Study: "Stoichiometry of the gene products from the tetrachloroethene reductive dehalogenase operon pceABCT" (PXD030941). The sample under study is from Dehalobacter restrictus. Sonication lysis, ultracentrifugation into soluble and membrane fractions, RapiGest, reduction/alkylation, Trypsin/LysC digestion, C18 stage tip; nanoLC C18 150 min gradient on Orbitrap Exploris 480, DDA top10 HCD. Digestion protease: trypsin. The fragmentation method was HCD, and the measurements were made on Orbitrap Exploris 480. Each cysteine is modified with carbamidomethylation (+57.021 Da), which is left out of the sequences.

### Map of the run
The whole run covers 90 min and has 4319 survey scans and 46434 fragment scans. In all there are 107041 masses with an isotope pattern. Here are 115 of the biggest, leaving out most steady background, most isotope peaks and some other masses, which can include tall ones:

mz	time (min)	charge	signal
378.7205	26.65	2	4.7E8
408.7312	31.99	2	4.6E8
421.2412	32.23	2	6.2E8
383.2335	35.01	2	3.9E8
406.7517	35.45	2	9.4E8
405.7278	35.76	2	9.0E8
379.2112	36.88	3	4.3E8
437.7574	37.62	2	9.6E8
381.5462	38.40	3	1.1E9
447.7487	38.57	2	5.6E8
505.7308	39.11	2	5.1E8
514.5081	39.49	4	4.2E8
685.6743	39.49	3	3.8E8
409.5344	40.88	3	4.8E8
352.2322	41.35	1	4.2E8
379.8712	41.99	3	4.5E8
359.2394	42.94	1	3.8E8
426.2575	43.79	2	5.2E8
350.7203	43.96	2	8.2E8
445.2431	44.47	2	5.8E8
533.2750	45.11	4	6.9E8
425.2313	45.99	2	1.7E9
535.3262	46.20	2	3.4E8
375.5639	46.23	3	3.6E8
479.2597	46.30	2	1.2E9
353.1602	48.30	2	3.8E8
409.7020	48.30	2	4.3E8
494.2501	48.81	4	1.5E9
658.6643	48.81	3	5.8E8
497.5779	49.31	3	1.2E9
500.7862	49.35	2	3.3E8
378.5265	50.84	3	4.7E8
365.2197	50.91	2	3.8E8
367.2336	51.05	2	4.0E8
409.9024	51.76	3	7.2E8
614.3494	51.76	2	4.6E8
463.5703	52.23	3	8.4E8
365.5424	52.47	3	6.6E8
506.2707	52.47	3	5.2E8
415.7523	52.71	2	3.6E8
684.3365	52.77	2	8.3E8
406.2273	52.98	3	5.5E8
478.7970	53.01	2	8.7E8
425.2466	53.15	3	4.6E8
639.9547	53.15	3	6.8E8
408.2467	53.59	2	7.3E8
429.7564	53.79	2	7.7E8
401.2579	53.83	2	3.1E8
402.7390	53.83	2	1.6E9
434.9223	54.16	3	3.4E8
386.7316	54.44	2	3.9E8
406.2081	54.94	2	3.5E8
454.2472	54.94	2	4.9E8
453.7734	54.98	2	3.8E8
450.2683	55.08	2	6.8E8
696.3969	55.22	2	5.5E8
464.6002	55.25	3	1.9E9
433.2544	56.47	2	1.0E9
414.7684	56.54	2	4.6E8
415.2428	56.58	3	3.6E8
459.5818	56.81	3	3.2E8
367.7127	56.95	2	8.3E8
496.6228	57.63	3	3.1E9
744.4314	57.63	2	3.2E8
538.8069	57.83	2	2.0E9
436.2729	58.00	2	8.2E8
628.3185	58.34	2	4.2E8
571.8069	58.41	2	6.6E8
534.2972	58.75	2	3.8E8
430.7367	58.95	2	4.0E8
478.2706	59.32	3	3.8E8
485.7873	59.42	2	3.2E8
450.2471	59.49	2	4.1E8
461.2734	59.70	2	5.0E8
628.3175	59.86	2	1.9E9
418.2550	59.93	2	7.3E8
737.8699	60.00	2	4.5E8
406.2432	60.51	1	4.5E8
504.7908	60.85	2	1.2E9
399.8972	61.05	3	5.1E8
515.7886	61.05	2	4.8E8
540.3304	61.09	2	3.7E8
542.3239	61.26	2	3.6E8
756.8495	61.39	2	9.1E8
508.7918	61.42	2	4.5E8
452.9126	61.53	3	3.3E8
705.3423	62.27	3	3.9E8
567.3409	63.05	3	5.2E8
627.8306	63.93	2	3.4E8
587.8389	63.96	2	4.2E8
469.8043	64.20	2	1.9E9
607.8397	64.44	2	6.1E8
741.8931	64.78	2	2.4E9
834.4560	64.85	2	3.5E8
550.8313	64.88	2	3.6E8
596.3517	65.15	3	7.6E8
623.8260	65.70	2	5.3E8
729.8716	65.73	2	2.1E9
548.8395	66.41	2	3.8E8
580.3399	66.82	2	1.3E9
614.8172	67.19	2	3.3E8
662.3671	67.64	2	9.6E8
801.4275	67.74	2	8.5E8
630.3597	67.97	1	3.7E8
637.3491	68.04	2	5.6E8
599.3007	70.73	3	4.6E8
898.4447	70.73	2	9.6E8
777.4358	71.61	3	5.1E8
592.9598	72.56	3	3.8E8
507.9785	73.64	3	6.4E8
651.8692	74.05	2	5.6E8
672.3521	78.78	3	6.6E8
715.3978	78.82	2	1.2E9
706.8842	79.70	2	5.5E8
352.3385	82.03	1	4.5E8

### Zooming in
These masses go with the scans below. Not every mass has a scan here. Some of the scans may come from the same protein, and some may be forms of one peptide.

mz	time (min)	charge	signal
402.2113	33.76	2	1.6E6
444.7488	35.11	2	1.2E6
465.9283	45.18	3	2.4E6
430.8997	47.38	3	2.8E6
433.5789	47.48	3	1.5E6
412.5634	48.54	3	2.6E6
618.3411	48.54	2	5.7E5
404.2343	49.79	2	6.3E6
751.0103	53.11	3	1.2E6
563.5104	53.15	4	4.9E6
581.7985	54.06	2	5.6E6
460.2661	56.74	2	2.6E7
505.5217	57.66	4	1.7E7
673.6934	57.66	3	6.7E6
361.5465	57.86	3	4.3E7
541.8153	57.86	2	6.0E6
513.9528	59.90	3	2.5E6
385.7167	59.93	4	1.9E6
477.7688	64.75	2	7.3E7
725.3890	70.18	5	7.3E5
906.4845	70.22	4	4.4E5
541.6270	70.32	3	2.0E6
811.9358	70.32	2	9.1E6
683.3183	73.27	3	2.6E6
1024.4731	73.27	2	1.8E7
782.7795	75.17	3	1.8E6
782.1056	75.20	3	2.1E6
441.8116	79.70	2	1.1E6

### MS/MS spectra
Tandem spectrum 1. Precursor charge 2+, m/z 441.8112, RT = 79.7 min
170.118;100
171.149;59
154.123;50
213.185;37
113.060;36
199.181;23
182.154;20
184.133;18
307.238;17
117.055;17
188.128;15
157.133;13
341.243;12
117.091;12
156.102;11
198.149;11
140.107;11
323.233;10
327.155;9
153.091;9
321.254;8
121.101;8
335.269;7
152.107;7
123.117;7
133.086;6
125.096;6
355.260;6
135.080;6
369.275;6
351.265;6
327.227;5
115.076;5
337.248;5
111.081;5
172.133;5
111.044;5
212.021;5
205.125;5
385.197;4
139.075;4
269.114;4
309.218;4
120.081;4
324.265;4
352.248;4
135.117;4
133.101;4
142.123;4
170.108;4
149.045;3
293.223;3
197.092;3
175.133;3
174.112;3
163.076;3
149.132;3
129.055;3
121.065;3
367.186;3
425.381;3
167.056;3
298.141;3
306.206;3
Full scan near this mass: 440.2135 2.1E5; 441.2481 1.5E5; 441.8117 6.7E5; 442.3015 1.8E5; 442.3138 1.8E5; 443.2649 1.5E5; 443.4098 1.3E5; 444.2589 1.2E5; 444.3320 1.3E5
Peak identities: no assignments
Interpretation: unidentified

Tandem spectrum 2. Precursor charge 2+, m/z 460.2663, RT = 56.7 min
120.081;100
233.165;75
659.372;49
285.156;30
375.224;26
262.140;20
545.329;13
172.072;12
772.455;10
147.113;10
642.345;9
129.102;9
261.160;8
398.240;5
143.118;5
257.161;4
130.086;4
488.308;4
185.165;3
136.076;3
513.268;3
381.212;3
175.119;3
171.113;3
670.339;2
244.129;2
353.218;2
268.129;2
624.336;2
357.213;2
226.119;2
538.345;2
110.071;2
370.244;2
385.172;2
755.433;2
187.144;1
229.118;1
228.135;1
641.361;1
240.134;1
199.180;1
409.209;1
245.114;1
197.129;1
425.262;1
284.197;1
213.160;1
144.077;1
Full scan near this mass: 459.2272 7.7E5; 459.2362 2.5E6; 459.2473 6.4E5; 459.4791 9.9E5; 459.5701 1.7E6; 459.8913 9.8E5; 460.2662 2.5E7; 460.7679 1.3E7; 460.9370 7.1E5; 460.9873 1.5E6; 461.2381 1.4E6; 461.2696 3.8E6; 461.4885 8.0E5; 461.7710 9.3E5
Peak identities:
147.113  y1
262.140  y2
375.224  y3
488.308  y4
545.329  y5
659.372  y6
772.455  y7
261.160  b2
129.102  y1-H2O
130.086  y1-NH3
244.129  y2-H2O
245.114  y2-NH3
357.213  y3-H2O
642.345  y6-NH3
755.433  y7-NH3
641.361  b6-NH3
233.165  a2
143.118  int. GI-CO
144.077  int. NG-CO
171.113  int. GI
172.072  int. NG
228.135  int. IN
229.118  int. LD
284.197  int. GIL
285.156  int. ING
398.240  int. INGI
120.081  immonium F
Interpretation: FINGILDK
Confidence: 99%

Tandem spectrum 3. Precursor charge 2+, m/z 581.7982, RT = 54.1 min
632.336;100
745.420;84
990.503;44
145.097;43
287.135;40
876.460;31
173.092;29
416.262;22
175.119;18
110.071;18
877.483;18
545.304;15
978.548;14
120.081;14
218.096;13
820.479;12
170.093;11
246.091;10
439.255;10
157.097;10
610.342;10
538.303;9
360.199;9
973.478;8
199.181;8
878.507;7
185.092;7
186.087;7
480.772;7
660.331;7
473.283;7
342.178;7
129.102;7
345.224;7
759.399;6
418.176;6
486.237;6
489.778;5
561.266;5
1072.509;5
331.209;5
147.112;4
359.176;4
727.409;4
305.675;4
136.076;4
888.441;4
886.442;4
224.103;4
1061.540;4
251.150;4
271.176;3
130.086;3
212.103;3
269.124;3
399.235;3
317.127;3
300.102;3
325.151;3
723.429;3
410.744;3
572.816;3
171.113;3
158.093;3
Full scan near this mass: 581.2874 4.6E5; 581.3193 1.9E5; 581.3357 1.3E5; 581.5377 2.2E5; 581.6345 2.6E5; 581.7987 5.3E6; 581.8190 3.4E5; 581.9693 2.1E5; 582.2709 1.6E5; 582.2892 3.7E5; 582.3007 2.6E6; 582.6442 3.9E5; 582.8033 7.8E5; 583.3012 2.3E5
Peak identities:
175.119  y1
345.224  y3
416.262  y4
545.304  y5
632.336  y6
745.420  y7
876.460  y8
990.503  y9
1061.540  y10
173.092  b2
287.135  b3
418.176  b4
158.093  y1-NH3
271.176  y2-NH3
399.235  y4-NH3
727.409  y7-H2O
973.478  y9-NH3
269.124  b3-H2O
145.097  a2
171.113  int. GI
186.087  int. AN
218.096  int. NM-CO
246.091  int. NM
317.127  int. ANM
359.176  int. NML
Interpretation: TANMLSEAGIR
Confidence: 99%
Protein: AMP-binding protein (GQ588_08045, A0A857DJP8)

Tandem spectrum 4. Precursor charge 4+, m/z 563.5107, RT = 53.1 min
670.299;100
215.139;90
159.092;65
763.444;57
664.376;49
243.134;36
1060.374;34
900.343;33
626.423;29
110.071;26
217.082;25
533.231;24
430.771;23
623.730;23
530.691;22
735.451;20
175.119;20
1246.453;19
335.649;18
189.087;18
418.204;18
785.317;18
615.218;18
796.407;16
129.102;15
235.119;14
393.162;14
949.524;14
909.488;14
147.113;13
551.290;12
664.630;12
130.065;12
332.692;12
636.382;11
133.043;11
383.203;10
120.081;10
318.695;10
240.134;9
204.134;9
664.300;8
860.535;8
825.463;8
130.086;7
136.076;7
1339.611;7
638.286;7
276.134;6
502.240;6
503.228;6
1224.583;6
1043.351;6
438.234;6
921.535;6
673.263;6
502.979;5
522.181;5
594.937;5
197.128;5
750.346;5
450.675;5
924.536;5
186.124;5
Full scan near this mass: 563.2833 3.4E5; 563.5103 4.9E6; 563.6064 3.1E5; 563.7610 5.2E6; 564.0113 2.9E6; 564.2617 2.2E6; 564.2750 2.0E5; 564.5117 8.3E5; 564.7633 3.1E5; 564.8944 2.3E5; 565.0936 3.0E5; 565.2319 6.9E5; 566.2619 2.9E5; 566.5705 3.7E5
Peak identities:
175.119  y1
418.204  y3
533.231  y4
335.649  y5(2+)
785.317  y6
393.162  y6(2+)
900.343  y7
450.675  y7(2+)
1060.374  y8
530.691  y8(2+)
1246.453  y9
623.730  y9(2+)
673.263  y10(2+)
594.937  y14(3+)
502.979  y16(4+)
243.134  b2
1043.351  y8-NH3
522.181  y8-NH3(2+)
615.218  y9-NH3(2+)
215.139  a2
383.203  int. PER
551.290  int. PERPA
664.376  int. PERPAL
110.071  immonium H
133.043  immonium C(cam)
159.092  immonium W
503.228  y16(4+) isotope
Interpretation: LEPERPALVWCDDHDNER
Confidence: 99%
Protein: AMP-binding protein (GQ588_08045, A0A857DJP8)

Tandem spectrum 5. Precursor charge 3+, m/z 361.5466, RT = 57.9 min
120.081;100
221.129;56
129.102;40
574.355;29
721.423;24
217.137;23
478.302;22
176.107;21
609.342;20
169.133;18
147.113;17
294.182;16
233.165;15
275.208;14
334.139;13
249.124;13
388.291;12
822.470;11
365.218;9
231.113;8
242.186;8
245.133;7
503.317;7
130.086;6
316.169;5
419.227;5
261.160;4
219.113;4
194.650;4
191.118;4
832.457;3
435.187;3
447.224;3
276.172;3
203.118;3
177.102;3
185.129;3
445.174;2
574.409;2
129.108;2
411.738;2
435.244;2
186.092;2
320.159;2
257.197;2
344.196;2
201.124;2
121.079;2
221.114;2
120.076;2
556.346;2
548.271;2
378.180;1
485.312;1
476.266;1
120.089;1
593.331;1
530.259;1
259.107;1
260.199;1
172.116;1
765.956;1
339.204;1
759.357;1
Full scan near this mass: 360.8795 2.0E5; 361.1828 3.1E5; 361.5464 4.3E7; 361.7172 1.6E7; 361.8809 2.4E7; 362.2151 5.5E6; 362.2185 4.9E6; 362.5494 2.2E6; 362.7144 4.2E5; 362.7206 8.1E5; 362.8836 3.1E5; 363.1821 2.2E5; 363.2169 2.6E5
Peak identities:
147.113  y1
275.208  y2
388.291  y3
194.650  y3(2+)
503.317  y4
574.355  y5
721.423  y6
822.470  y7
411.738  y7(2+)
261.160  b2
129.102  y1-H2O
130.086  y1-NH3
257.197  y2-H2O
485.312  y4-H2O
556.346  y5-H2O
476.266  y8-H2O(2+)
344.196  b3-H2O
233.165  a2
191.118  int. FA-CO
219.113  int. FA
221.129  int. FT-CO
231.113  int. FT-H2O
242.186  int. LK
249.124  int. FT
320.159  int. TFA
334.139  int. FAD
435.187  int. TFAD
447.224  int. FADL
120.081  immonium F
Interpretation: IFTFADLKK
Confidence: 99%
Protein: AMP-binding protein (GQ588_08045, A0A857DJP8)

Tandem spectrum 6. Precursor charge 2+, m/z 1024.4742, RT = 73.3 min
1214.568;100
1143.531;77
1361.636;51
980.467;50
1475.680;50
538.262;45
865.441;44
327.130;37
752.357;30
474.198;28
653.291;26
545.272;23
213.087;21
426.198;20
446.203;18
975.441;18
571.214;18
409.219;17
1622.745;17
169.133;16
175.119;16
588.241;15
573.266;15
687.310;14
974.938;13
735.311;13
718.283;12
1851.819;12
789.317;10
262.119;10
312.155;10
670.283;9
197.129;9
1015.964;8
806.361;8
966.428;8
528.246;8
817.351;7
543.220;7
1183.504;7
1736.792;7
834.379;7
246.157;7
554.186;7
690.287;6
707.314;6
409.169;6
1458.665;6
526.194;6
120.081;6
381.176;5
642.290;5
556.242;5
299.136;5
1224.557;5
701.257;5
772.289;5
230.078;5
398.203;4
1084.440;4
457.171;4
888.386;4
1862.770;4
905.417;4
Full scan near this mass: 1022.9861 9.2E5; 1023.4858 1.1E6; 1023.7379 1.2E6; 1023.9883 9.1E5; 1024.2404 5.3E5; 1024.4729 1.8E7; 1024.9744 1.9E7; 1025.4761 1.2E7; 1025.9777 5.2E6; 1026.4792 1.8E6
Peak identities:
175.119  y1
246.157  y2
409.219  y3
538.262  y4
653.291  y5
752.357  y6
865.441  y7
980.467  y8
1143.531  y9
1214.568  y10
1361.636  y11
1475.680  y12
1622.745  y13
1736.792  y14
1851.819  y15
974.938  y16(2+)
197.129  b2
312.155  b3
426.198  b4
573.266  b5
687.310  b6
834.379  b7
905.417  b8
1183.504  b10
1458.665  y12-NH3
966.428  y16-NH3(2+)
409.169  b4-NH3
556.242  b5-NH3
670.283  b6-NH3
817.351  b7-NH3
888.386  b8-NH3
169.133  a2
398.203  a4
545.272  a5
1015.964  precursor-NH3(2+)
213.087  int. PD
230.078  int. DN
262.119  int. NF
327.130  int. PDN
474.198  int. PDNF
588.241  int. PDNFN
735.311  int. PDNFNF
120.081  immonium F
975.441  y16(2+) isotope
Interpretation: VPDNFNFAYDIVDEYAR
Confidence: 99%
Protein: AMP-binding protein (GQ588_08045, A0A857DJP8)

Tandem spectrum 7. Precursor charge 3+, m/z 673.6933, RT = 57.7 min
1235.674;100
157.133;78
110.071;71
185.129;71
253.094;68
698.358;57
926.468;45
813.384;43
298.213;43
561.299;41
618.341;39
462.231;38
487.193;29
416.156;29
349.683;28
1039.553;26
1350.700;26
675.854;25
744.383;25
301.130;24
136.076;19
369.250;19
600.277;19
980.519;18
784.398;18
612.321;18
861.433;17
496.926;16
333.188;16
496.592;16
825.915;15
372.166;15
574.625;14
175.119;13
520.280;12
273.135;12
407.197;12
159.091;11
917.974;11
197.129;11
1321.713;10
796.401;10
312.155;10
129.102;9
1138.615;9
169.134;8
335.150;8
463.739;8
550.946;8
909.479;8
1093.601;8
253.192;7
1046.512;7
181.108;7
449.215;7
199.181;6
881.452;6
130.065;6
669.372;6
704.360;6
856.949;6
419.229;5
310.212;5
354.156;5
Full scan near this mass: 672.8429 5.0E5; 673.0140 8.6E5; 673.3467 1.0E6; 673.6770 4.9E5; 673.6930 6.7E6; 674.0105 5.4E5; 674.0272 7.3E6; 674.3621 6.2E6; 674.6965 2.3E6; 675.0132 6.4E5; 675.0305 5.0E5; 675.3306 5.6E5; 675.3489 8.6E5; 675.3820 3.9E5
Peak identities:
175.119  y1
333.188  y3
462.231  y4
561.299  y5
698.358  y6
349.683  y6(2+)
813.384  y7
407.197  y7(2+)
926.468  y8
463.739  y8(2+)
1039.553  y9
520.280  y9(2+)
1138.615  y10
1235.674  y11
618.341  y11(2+)
1350.700  y12
675.854  y12(2+)
744.383  y13(2+)
825.915  y14(2+)
861.433  y15(2+)
574.625  y15(3+)
917.974  y16(2+)
612.321  y16(3+)
185.129  b2
298.213  b3
369.250  b4
669.372  b6
784.398  b7
881.452  b8
980.519  b9
1093.601  b10
1321.713  b12
157.133  a2
169.134  int. PV-CO
197.129  int. PV
253.094  int. HD
273.135  int. YH-CO
301.130  int. YH
310.212  int. PVI
312.155  int. DPV
372.166  int. AYH
416.156  int. YHD
449.215  int. HDPV
487.193  int. AYHD
110.071  immonium H
136.076  immonium Y
Interpretation: AIIAYHDPVILDHVEASR
Confidence: 99%
Protein: AMP-binding protein (GQ588_08045, A0A857DJP8)

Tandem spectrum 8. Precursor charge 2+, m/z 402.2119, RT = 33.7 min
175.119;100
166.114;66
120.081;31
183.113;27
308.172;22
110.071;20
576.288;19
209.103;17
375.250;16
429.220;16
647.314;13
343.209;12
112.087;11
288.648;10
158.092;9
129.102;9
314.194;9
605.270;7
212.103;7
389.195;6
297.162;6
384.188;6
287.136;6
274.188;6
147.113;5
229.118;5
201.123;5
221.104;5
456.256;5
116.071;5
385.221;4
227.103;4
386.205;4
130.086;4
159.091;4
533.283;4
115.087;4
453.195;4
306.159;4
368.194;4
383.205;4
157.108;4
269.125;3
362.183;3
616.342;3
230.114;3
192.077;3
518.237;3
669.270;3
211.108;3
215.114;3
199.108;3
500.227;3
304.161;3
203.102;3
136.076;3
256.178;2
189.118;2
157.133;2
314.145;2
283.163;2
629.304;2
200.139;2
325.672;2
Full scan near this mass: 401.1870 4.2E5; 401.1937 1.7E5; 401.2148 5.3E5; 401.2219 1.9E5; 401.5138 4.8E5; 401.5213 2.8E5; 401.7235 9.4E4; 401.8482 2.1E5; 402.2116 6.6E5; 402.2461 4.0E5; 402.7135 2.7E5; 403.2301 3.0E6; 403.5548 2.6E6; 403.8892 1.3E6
Peak identities: no assignments
Interpretation: none found

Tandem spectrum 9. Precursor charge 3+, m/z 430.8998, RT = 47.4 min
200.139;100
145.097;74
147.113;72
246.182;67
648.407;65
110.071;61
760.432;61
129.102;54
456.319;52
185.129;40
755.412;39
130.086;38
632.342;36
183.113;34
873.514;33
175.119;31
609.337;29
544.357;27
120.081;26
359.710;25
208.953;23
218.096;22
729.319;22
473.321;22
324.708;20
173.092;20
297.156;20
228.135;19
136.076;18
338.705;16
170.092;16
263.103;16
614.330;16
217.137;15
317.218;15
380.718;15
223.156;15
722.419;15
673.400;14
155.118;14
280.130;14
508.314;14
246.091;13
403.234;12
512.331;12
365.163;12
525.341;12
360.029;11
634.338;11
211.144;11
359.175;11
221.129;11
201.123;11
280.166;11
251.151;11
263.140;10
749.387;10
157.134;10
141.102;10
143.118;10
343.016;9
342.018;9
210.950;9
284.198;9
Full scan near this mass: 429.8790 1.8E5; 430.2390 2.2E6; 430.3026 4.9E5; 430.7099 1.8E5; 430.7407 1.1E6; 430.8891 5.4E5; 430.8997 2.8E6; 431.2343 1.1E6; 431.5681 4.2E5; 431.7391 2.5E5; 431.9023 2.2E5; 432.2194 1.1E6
Against scan 3, the neutral mass is about 128.10 Da heavier. The peaks in common include scan 3's b2. Moved by the same mass: scan 3's y3 to 473.321 (y4 here), y4 to 544.357 (y5 here), y5 to 673.400 (y6 here), y6 to 760.432 (y7 here), y7 to 873.514 (y8 here).
Peak identities:
147.113  y1
473.321  y4
544.357  y5
673.400  y6
760.432  y7
380.718  y7(2+)
873.514  y8
173.092  b2
129.102  y1-H2O
130.086  y1-NH3
200.139  y3-NH3(2+)
729.319  b7-H2O
145.097  a2
359.175  int. NML
Interpretation: TANMLSEAGIRK
Confidence: 99%
Protein: AMP-binding protein (GQ588_08045, A0A857DJP8)

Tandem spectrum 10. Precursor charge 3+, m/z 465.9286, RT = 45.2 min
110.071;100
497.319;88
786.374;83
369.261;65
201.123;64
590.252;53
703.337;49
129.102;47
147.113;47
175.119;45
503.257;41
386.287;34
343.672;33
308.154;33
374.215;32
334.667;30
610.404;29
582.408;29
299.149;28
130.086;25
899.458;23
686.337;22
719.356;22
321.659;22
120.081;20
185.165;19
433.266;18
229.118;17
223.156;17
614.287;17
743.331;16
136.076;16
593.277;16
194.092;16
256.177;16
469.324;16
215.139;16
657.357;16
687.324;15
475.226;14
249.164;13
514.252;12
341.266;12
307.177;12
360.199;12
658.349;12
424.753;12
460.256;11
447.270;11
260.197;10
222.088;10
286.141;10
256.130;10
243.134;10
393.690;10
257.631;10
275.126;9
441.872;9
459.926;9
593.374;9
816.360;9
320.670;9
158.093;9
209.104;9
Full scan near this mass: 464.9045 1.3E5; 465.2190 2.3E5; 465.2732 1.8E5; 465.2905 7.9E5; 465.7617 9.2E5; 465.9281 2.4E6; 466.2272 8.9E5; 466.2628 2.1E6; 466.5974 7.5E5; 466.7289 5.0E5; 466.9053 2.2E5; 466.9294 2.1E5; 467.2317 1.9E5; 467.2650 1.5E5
Peak identities: no assignments
Interpretation: no confident match

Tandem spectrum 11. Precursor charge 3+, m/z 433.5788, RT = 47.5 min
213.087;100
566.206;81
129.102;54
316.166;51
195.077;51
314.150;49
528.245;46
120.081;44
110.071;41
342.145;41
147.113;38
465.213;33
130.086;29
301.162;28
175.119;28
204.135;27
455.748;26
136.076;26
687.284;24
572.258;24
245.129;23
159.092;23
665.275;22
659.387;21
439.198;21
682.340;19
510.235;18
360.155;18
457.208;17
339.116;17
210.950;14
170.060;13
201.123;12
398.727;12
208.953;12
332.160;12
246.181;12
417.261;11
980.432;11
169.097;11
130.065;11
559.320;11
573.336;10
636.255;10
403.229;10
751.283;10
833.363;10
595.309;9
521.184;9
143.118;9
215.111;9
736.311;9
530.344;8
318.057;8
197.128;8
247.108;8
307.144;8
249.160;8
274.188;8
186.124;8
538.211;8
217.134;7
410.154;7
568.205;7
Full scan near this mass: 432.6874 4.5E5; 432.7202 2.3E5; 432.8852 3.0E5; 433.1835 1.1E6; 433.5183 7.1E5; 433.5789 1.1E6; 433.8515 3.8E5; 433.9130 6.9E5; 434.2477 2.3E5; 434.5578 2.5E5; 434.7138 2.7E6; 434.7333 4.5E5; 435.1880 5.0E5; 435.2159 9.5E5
Peak identities:
147.113  y1
417.261  b3
530.344  b4
659.387  b5
398.727  b6(2+)
455.748  b7(2+)
129.102  y1-H2O
130.086  y1-NH3
110.071  immonium H
120.081  immonium F
Interpretation: RFLLEHNLEK
Confidence: 90%
Protein: AMP-binding protein (GQ588_08045, A0A857DJP8)

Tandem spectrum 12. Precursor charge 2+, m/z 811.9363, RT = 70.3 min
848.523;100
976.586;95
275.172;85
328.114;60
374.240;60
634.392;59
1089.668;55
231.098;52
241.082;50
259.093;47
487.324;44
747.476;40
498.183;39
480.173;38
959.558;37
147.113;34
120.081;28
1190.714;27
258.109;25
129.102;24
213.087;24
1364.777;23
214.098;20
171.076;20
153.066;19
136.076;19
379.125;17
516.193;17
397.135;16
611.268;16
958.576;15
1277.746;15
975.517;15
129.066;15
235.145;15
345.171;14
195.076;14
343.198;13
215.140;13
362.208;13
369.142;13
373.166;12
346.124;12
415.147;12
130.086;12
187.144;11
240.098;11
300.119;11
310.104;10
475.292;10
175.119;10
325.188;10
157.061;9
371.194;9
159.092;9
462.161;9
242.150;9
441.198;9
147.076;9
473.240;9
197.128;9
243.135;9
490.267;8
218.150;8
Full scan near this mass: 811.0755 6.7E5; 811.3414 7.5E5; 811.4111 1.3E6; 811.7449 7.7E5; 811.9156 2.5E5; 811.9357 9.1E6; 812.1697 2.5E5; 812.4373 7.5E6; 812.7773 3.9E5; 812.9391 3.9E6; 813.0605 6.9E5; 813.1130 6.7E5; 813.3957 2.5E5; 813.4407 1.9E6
Peak identities:
147.113  y1
218.150  y2
275.172  y3
374.240  y4
487.324  y5
634.392  y6
747.476  y7
848.523  y8
976.586  y9
1089.668  y10
1190.714  y11
1277.746  y12
1364.777  y13
259.093  b2
346.124  b3
129.102  y1-H2O
130.086  y1-NH3
958.576  y9-H2O
959.558  y9-NH3
241.082  b2-H2O
328.114  b3-H2O
415.147  b4-H2O
516.193  b5-H2O
231.098  a2
129.066  int. GA
187.144  int. TL-CO
197.128  int. TL-H2O
215.140  int. TL
242.150  int. LQ
325.188  int. TLQ-H2O
343.198  int. TLQ
362.208  int. TLF
475.292  int. TLFL
490.267  int. QTLF
120.081  immonium F
Interpretation: EESSTLQTLFLVGAK
Confidence: 99%
Protein: AMP-binding protein (GQ588_08045, A0A857DJP8)

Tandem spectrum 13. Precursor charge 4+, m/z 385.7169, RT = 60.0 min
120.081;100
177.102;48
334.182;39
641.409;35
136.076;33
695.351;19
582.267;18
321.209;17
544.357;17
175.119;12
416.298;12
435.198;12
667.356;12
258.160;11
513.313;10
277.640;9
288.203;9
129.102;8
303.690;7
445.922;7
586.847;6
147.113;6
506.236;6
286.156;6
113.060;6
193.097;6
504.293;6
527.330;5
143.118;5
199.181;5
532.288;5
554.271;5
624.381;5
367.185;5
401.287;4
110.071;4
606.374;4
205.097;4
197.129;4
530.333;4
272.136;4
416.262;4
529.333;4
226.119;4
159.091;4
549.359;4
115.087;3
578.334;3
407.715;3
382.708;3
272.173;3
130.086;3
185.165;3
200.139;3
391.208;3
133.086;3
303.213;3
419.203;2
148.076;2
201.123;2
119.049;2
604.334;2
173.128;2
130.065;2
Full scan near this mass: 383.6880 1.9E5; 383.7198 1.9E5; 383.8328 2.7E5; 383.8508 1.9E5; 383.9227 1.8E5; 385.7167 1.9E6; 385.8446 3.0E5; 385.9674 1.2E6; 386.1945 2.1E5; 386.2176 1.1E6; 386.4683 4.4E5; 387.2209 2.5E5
Peak identities:
147.113  y1
303.213  y2
416.298  y3
544.357  y4
641.409  y5
321.209  y5(2+)
529.333  y8(2+)
586.847  y9(2+)
445.922  y10(3+)
205.097  b2
129.102  y1-H2O
130.086  y1-NH3
200.139  y3-NH3(2+)
527.330  y4-NH3
624.381  y5-NH3
578.334  y9-NH3(2+)
554.271  b9-NH3(2+)
177.102  a2
226.119  int. PQ
272.136  int. DR
419.203  int. DRF
435.198  int. YDR
532.288  int. DRFL
582.267  int. FYDR
120.081  immonium F
136.076  immonium Y
Interpretation: GFYDRFLPQLRK
Confidence: 99%
Protein: 5-formyltetrahydrofolate cyclo-ligase (GQ588_11980, A0A857DL50)

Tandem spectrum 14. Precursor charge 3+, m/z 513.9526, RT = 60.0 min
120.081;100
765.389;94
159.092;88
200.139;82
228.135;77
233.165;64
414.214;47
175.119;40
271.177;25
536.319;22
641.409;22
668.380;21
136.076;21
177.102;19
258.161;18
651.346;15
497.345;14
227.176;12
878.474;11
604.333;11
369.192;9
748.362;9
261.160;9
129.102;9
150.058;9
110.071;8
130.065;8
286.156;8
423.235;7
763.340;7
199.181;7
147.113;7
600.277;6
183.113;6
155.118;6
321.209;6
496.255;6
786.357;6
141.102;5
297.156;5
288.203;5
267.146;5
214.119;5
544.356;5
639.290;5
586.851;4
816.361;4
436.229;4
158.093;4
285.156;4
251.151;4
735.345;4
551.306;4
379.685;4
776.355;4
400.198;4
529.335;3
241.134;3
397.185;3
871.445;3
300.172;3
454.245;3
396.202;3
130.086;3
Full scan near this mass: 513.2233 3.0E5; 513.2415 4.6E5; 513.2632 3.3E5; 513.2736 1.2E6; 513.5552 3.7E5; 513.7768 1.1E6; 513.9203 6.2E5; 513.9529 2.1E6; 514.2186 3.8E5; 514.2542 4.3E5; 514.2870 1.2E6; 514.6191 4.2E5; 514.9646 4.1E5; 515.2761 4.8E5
The same neutral mass as scan 13, at another charge and at about the same time. Recurring here: that scan's y1, y4, y5, y5(2+), y8(2+) and y9(2+).
Peak identities:
147.113  y1
544.356  y4
641.409  y5
321.209  y5(2+)
529.335  y8(2+)
586.851  y9(2+)
668.380  y10(2+)
639.290  b5
786.357  b6
129.102  y1-H2O
130.086  y1-NH3
200.139  y3-NH3(2+)
177.102  a2
120.081  immonium F
136.076  immonium Y
Interpretation: GFYDRFLPQLRK
Confidence: 99%
Protein: 5-formyltetrahydrofolate cyclo-ligase (GQ588_11980, A0A857DL50)

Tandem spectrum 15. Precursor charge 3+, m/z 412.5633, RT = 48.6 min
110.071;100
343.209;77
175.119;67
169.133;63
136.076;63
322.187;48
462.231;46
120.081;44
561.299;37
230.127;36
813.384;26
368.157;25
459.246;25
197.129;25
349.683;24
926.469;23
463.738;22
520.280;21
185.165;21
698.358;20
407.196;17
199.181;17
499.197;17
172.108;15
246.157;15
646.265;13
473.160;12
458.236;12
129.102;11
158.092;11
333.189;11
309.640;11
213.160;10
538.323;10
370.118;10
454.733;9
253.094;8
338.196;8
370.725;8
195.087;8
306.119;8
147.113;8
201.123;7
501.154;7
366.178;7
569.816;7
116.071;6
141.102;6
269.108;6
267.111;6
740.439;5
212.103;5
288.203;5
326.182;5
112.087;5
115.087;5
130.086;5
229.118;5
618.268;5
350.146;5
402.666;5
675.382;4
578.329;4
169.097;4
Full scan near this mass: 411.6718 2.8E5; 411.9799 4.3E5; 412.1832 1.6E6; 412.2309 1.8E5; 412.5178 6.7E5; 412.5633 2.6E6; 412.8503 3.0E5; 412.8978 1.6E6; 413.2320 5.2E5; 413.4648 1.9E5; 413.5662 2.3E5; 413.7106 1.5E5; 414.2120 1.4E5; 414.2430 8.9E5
Relative to scan 7, this peptide measures about 783.39 Da lighter. Recurring here: scan 7's y5, y6, y6(2+), y7, y7(2+), y8, y8(2+) and y9(2+). Shifted by that mass: that scan's b9 to 197.129 (b2 here), b12 to 538.323 (b5 here).
Peak identities:
175.119  y1
333.189  y3
462.231  y4
561.299  y5
698.358  y6
349.683  y6(2+)
813.384  y7
407.196  y7(2+)
926.469  y8
463.738  y8(2+)
520.280  y9(2+)
569.816  y10(2+)
197.129  b2
538.323  b5
675.382  b6
338.196  b6(2+)
158.092  y1-NH3
454.733  y8-H2O(2+)
169.133  a2
185.165  int. VI-CO
201.123  int. LD-CO
213.160  int. VI
229.118  int. LD
253.094  int. DH
366.178  int. LDH
110.071  immonium H
112.087  immonium R-NH3
Interpretation: PVILDHVEASR
Confidence: 99%
Protein: AMP-binding protein (GQ588_08045, A0A857DJP8)

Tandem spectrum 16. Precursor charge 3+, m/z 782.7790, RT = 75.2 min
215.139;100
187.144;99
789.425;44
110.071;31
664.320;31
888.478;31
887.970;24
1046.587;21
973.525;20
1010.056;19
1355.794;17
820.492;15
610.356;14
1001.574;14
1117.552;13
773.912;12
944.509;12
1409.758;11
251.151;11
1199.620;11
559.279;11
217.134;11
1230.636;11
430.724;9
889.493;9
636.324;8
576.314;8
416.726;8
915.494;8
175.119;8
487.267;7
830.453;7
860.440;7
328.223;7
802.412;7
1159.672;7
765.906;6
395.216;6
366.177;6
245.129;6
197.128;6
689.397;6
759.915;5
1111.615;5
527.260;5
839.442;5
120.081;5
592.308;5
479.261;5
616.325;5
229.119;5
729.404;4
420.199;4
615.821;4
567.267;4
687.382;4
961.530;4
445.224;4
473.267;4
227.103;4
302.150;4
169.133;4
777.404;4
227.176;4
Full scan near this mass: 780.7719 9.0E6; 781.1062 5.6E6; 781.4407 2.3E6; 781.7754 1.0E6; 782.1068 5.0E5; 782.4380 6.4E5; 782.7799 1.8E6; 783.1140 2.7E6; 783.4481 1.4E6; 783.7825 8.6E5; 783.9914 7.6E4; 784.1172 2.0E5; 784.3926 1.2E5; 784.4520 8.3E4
Peak identities:
175.119  y1
789.425  y7
395.216  y7(2+)
1001.574  y9
251.151  b2
445.224  b8(2+)
1117.552  b10
559.279  b10(2+)
1230.636  b11
615.821  b11(2+)
110.071  immonium H
120.081  immonium F
616.325  b11(2+) isotope
Interpretation: LHPVSPEEIDLILVPGVVFDR picked at isotope +2
Confidence: 80%
Could also be: something unlisted 20%
Protein: 5-formyltetrahydrofolate cyclo-ligase (GQ588_11980, A0A857DL50), if the peptide is right

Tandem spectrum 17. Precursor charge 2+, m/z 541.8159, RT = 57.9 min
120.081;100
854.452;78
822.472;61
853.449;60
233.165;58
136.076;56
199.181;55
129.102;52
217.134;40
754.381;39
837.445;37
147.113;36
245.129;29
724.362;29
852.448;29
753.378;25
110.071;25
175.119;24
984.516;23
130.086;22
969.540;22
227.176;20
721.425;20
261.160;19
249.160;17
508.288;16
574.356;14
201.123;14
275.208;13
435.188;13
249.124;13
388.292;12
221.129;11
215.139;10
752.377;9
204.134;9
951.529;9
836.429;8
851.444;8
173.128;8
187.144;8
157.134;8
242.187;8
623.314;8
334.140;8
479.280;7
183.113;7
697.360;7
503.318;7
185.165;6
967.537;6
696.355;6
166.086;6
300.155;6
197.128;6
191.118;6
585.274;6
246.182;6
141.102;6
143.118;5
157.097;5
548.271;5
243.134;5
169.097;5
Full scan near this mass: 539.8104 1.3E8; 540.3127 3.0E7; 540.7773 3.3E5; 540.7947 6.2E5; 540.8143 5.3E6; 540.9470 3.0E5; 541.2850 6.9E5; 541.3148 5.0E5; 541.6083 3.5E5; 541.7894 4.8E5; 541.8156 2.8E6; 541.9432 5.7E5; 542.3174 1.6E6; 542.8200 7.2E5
The same neutral mass as scan 5, at another charge and at about the same time. Shared peaks include scan 5's b2, y1, y2, y3, y4, y5, y6 and y7.
Peak identities:
147.113  y1
275.208  y2
388.292  y3
503.318  y4
574.356  y5
721.425  y6
822.472  y7
969.540  y8
261.160  b2
129.102  y1-H2O
130.086  y1-NH3
951.529  y8-H2O
233.165  a2
300.155  int. ADL
334.140  int. FAD
435.188  int. TFAD
120.081  immonium F
Interpretation: IFTFADLKK
Confidence: 99%
Protein: AMP-binding protein (GQ588_08045, A0A857DJP8)

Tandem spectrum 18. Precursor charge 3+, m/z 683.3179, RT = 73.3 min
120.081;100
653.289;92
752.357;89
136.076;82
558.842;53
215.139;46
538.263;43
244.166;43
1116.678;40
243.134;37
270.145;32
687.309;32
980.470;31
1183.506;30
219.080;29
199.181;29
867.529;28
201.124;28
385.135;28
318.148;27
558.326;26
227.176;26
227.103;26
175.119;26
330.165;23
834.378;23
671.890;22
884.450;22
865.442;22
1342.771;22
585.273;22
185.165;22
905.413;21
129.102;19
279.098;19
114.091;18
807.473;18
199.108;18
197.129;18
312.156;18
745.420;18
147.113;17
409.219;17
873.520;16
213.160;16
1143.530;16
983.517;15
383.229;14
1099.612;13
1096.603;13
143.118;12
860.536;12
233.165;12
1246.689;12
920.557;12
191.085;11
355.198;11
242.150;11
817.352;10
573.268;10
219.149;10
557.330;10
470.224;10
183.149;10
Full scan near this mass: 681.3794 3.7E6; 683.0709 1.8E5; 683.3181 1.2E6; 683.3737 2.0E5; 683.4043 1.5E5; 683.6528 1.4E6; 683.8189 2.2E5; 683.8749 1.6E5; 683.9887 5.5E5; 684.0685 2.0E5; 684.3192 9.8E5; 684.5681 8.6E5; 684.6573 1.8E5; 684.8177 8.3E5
Same neutral mass as scan 6, in a different charge state and at about the same time. Shared peaks include that scan's y1, y3, y4, y5, y6, y7, y8 and y9.
Peak identities:
175.119  y1
409.219  y3
538.263  y4
653.289  y5
752.357  y6
865.442  y7
980.470  y8
1143.530  y9
197.129  b2
312.156  b3
573.268  b5
687.309  b6
834.378  b7
905.413  b8
1183.506  b10
817.352  b7-NH3
185.165  int. IV-CO
213.160  int. IV
279.098  int. YD
120.081  immonium F
136.076  immonium Y
Interpretation: VPDNFNFAYDIVDEYAR
Confidence: 99%
Protein: AMP-binding protein (GQ588_08045, A0A857DJP8)

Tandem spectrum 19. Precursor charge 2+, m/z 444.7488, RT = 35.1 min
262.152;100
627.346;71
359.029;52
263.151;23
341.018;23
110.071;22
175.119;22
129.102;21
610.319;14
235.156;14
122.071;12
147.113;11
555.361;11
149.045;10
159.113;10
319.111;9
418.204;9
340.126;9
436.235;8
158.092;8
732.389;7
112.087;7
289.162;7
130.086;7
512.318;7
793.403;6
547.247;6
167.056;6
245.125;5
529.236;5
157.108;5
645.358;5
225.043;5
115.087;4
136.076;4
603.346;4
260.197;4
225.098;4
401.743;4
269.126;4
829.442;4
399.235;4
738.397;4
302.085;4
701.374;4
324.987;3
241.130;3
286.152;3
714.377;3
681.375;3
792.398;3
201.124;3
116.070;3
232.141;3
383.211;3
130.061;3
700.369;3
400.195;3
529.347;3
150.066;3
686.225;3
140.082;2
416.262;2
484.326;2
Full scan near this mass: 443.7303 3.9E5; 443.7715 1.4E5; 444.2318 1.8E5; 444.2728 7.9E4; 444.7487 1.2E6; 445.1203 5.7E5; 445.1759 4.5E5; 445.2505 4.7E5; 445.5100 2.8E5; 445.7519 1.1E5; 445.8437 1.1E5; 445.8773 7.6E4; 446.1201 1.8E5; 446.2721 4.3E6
Peak identities:
175.119  y1
262.152  y2
603.346  y5
732.389  y6
286.152  b2
399.235  b3
512.318  b4
627.346  b5
714.377  b6
157.108  y1-H2O
158.092  y1-NH3
245.125  y2-NH3
269.126  b2-NH3
610.319  b5-NH3
484.326  a4
436.235  precursor-NH3(2+)
112.087  immonium R-NH3
Interpretation: REILDSR
Confidence: 99%

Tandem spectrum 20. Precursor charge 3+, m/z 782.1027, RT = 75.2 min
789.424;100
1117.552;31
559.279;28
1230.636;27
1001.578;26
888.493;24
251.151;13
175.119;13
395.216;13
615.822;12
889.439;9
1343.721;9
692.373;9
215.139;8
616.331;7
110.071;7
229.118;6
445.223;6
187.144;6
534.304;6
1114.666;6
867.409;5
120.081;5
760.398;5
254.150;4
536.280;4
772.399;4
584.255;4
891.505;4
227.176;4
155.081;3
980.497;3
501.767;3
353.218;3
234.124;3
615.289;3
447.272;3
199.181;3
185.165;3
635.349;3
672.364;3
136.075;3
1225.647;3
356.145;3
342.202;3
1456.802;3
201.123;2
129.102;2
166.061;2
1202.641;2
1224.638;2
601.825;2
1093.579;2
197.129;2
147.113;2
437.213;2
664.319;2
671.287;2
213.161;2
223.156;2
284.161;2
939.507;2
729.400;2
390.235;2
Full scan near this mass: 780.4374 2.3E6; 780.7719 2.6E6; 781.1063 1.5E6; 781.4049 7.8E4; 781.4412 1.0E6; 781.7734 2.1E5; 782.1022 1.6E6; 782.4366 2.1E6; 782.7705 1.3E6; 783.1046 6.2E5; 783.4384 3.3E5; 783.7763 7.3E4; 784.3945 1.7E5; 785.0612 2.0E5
Peak identities:
175.119  y1
437.213  y3
536.280  y4
635.349  y5
692.373  y6
789.424  y7
395.216  y7(2+)
888.493  y8
1001.578  y9
1114.666  y10
251.151  b2
447.272  b4
534.304  b5
760.398  b7
889.439  b8
445.223  b8(2+)
501.767  b9(2+)
1117.552  b10
559.279  b10(2+)
1230.636  b11
615.822  b11(2+)
1343.721  b12
672.364  b12(2+)
1456.802  b13
772.399  y7-NH3
223.156  a2
1202.641  a11
155.081  int. PG
185.165  int. LV-CO
197.129  int. PV
199.181  int. LI-CO
201.123  int. ID-CO
213.161  int. LV
227.176  int. LI
229.118  int. ID
254.150  int. VPG
284.161  int. PVS
342.202  int. IDL
353.218  int. VPGV
356.145  int. PEE
584.255  int. PEEID
110.071  immonium H
120.081  immonium F
Interpretation: LHPVSPEEIDLILVPGVVFDR
Confidence: 99%
Protein: 5-formyltetrahydrofolate cyclo-ligase (GQ588_11980, A0A857DL50)

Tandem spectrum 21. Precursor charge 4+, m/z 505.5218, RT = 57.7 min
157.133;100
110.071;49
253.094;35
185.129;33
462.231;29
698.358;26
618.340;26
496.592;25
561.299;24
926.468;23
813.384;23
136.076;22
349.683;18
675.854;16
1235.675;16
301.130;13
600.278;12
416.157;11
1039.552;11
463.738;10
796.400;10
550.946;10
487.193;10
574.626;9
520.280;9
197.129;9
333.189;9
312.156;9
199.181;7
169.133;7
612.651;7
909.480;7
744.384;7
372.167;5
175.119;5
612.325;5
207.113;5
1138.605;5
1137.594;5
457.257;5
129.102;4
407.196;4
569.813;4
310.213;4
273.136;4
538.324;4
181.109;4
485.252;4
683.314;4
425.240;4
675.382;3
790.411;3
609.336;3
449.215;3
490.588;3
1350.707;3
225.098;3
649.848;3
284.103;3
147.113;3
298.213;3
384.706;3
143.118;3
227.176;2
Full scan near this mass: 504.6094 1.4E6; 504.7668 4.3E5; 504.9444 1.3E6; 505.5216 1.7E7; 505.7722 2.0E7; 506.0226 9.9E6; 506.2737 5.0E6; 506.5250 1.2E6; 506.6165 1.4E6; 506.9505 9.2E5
Same neutral mass as scan 7, at another charge and at about the same time. Shared peaks include scan 7's y9(2+), y11, y11(2+), y12, y12(2+), y13(2+), y15(3+) and y16(3+).
Peak identities:
175.119  y1
333.189  y3
462.231  y4
561.299  y5
698.358  y6
349.683  y6(2+)
813.384  y7
407.196  y7(2+)
926.468  y8
463.738  y8(2+)
1039.552  y9
520.280  y9(2+)
569.813  y10(2+)
1235.675  y11
618.340  y11(2+)
1350.707  y12
675.854  y12(2+)
744.384  y13(2+)
496.592  y13(3+)
550.946  y14(3+)
574.626  y15(3+)
612.325  y16(3+)
185.129  b2
298.213  b3
609.336  y11-H2O(2+)
157.133  a2
169.133  int. PV-CO
197.129  int. PV
199.181  int. II-CO
225.098  int. HD-CO
227.176  int. II
253.094  int. HD
273.136  int. YH-CO
301.130  int. YH
310.213  int. PVI
312.156  int. DPV
372.167  int. AYH
416.157  int. YHD
425.240  int. DPVI
449.215  int. HDPV
485.252  int. IAYH
487.193  int. AYHD
538.324  int. PVILD
675.382  int. PVILDH
110.071  immonium H
136.076  immonium Y
Interpretation: AIIAYHDPVILDHVEASR
Confidence: 99%
Protein: AMP-binding protein (GQ588_08045, A0A857DJP8)

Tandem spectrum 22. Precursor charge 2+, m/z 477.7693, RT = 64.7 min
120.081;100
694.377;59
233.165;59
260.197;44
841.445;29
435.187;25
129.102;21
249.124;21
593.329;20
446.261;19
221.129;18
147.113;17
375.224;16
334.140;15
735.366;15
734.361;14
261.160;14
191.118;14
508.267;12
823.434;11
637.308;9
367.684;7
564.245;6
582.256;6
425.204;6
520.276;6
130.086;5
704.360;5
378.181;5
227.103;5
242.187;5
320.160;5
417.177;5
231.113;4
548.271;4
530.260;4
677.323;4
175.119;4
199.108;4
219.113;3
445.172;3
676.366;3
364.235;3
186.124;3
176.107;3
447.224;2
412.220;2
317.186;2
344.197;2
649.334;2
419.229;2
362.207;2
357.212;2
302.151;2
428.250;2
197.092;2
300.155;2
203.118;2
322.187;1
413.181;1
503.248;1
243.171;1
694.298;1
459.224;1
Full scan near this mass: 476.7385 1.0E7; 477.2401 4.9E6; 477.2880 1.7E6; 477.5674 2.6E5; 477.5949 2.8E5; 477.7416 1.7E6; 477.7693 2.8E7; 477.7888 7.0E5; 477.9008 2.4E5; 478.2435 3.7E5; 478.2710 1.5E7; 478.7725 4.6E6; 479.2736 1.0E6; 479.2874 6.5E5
Compared with scan 17, the neutral mass is about 128.09 Da lighter. The peaks in common include that scan's b2 and y1. Moved by the same mass: scan 17's y3 to 260.197 (y2 here), y4 to 375.224 (y3 here), y5 to 446.261 (y4 here), y6 to 593.329 (y5 here), y7 to 694.377 (y6 here).
Peak identities:
147.113  y1
260.197  y2
375.224  y3
446.261  y4
593.329  y5
694.377  y6
841.445  y7
261.160  b2
362.207  b3
129.102  y1-H2O
130.086  y1-NH3
242.187  y2-H2O
243.171  y2-NH3
357.212  y3-H2O
428.250  y4-H2O
676.366  y6-H2O
823.434  y7-H2O
412.220  y7-H2O(2+)
344.197  b3-H2O
677.323  b6-H2O
233.165  a2
191.118  int. FA-CO
219.113  int. FA
221.129  int. FT-CO
231.113  int. FT-H2O
249.124  int. FT
300.155  int. ADL
302.151  int. TFA-H2O
320.160  int. TFA
334.140  int. FAD
435.187  int. TFAD
447.224  int. FADL
120.081  immonium F
Interpretation: IFTFADLK
Confidence: 99%
Protein: AMP-binding protein (GQ588_08045, A0A857DJP8)

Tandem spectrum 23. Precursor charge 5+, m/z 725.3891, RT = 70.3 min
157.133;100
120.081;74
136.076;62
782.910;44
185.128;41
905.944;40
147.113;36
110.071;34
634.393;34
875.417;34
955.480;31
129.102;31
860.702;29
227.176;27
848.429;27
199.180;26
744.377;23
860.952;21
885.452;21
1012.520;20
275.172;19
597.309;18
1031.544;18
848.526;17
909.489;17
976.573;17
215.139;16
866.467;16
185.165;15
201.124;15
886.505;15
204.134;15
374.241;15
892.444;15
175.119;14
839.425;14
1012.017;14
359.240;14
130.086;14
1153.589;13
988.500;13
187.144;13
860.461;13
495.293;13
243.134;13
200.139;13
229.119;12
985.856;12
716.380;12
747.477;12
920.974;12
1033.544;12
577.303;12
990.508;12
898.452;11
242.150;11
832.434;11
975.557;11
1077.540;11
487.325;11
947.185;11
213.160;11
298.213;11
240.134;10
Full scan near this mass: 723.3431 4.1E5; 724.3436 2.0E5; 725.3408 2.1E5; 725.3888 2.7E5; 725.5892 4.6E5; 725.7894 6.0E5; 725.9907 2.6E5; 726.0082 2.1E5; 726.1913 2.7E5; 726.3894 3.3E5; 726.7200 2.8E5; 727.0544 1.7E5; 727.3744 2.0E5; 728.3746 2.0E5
Relative to scan 12, the neutral mass is about 2000.05 Da heavier. The peaks in common include that scan's y1, y3, y4, y5, y6, y7 and y8.
Peak identities:
147.113  y1
275.172  y3
374.241  y4
487.325  y5
634.393  y6
747.477  y7
848.526  y8
1033.544  y19(2+)
947.185  y26(3+)
185.128  b2
298.213  b3
129.102  y1-H2O
130.086  y1-NH3
200.139  y2-H2O
201.124  y2-NH3
157.133  a2
110.071  immonium H
120.081  immonium F
136.076  immonium Y
Interpretation: AIIAYHDPVILDHVEASREESSTLQTLFLVGAK
Confidence: 90%
Protein: AMP-binding protein (GQ588_08045, A0A857DJP8)

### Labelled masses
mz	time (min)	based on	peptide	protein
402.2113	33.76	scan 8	unknown	-
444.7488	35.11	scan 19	REILDSR	-
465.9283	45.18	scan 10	unknown	-
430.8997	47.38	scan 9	TANMLSEAGIRK	AMP-binding protein (A0A857DJP8)
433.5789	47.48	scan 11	RFLLEHNLEK	AMP-binding protein (A0A857DJP8)
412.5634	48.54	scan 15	PVILDHVEASR	AMP-binding protein (A0A857DJP8)
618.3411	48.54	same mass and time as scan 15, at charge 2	PVILDHVEASR	AMP-binding protein (A0A857DJP8)
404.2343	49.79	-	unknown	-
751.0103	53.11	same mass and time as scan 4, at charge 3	LEPERPALVWCDDHDNER	AMP-binding protein (A0A857DJP8)
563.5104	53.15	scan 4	LEPERPALVWCDDHDNER	AMP-binding protein (A0A857DJP8)
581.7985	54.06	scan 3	TANMLSEAGIR	AMP-binding protein (A0A857DJP8)
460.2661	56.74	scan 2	FINGILDK	-
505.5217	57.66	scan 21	AIIAYHDPVILDHVEASR	AMP-binding protein (A0A857DJP8)
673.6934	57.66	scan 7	AIIAYHDPVILDHVEASR	AMP-binding protein (A0A857DJP8)
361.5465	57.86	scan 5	IFTFADLKK	AMP-binding protein (A0A857DJP8)
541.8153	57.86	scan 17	IFTFADLKK	AMP-binding protein (A0A857DJP8)
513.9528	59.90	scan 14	GFYDRFLPQLRK	5-formyltetrahydrofolate cyclo-ligase (A0A857DL50)
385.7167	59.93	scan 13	GFYDRFLPQLRK	5-formyltetrahydrofolate cyclo-ligase (A0A857DL50)
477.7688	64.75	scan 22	IFTFADLK	AMP-binding protein (A0A857DJP8)
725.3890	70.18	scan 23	AIIAYHDPVILDHVEASREESSTLQTLFLVGAK	AMP-binding protein (A0A857DJP8)
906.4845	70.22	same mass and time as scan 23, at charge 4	AIIAYHDPVILDHVEASREESSTLQTLFLVGAK	AMP-binding protein (A0A857DJP8)
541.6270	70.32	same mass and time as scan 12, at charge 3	EESSTLQTLFLVGAK	AMP-binding protein (A0A857DJP8)
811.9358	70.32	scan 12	EESSTLQTLFLVGAK	AMP-binding protein (A0A857DJP8)
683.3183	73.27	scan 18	VPDNFNFAYDIVDEYAR	AMP-binding protein (A0A857DJP8)
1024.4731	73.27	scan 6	VPDNFNFAYDIVDEYAR	AMP-binding protein (A0A857DJP8)
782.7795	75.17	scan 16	LHPVSPEEIDLILVPGVVFDR picked at isotope +2 (uncertain)	5-formyltetrahydrofolate cyclo-ligase (A0A857DL50), if the peptide is right
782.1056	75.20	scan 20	LHPVSPEEIDLILVPGVVFDR	5-formyltetrahydrofolate cyclo-ligase (A0A857DL50)
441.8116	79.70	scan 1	unknown	-

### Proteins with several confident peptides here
- Scans 3, 4, 5, 6, 7, 9, 11, 12, 15, 17, 18, 21, 22 and 23: 11 peptides of AMP-binding protein (GQ588_08045, A0A857DJP8). These scans cover residues 27-70, 75-86, 137-169 and 302-311 of its 560 residues.
- Scans 13, 14 and 20: 2 peptides of 5-formyltetrahydrofolate cyclo-ligase (GQ588_11980, A0A857DL50). These scans cover residues 111-131 and 141-152 of its 191 residues. Scan 16 may belong here too.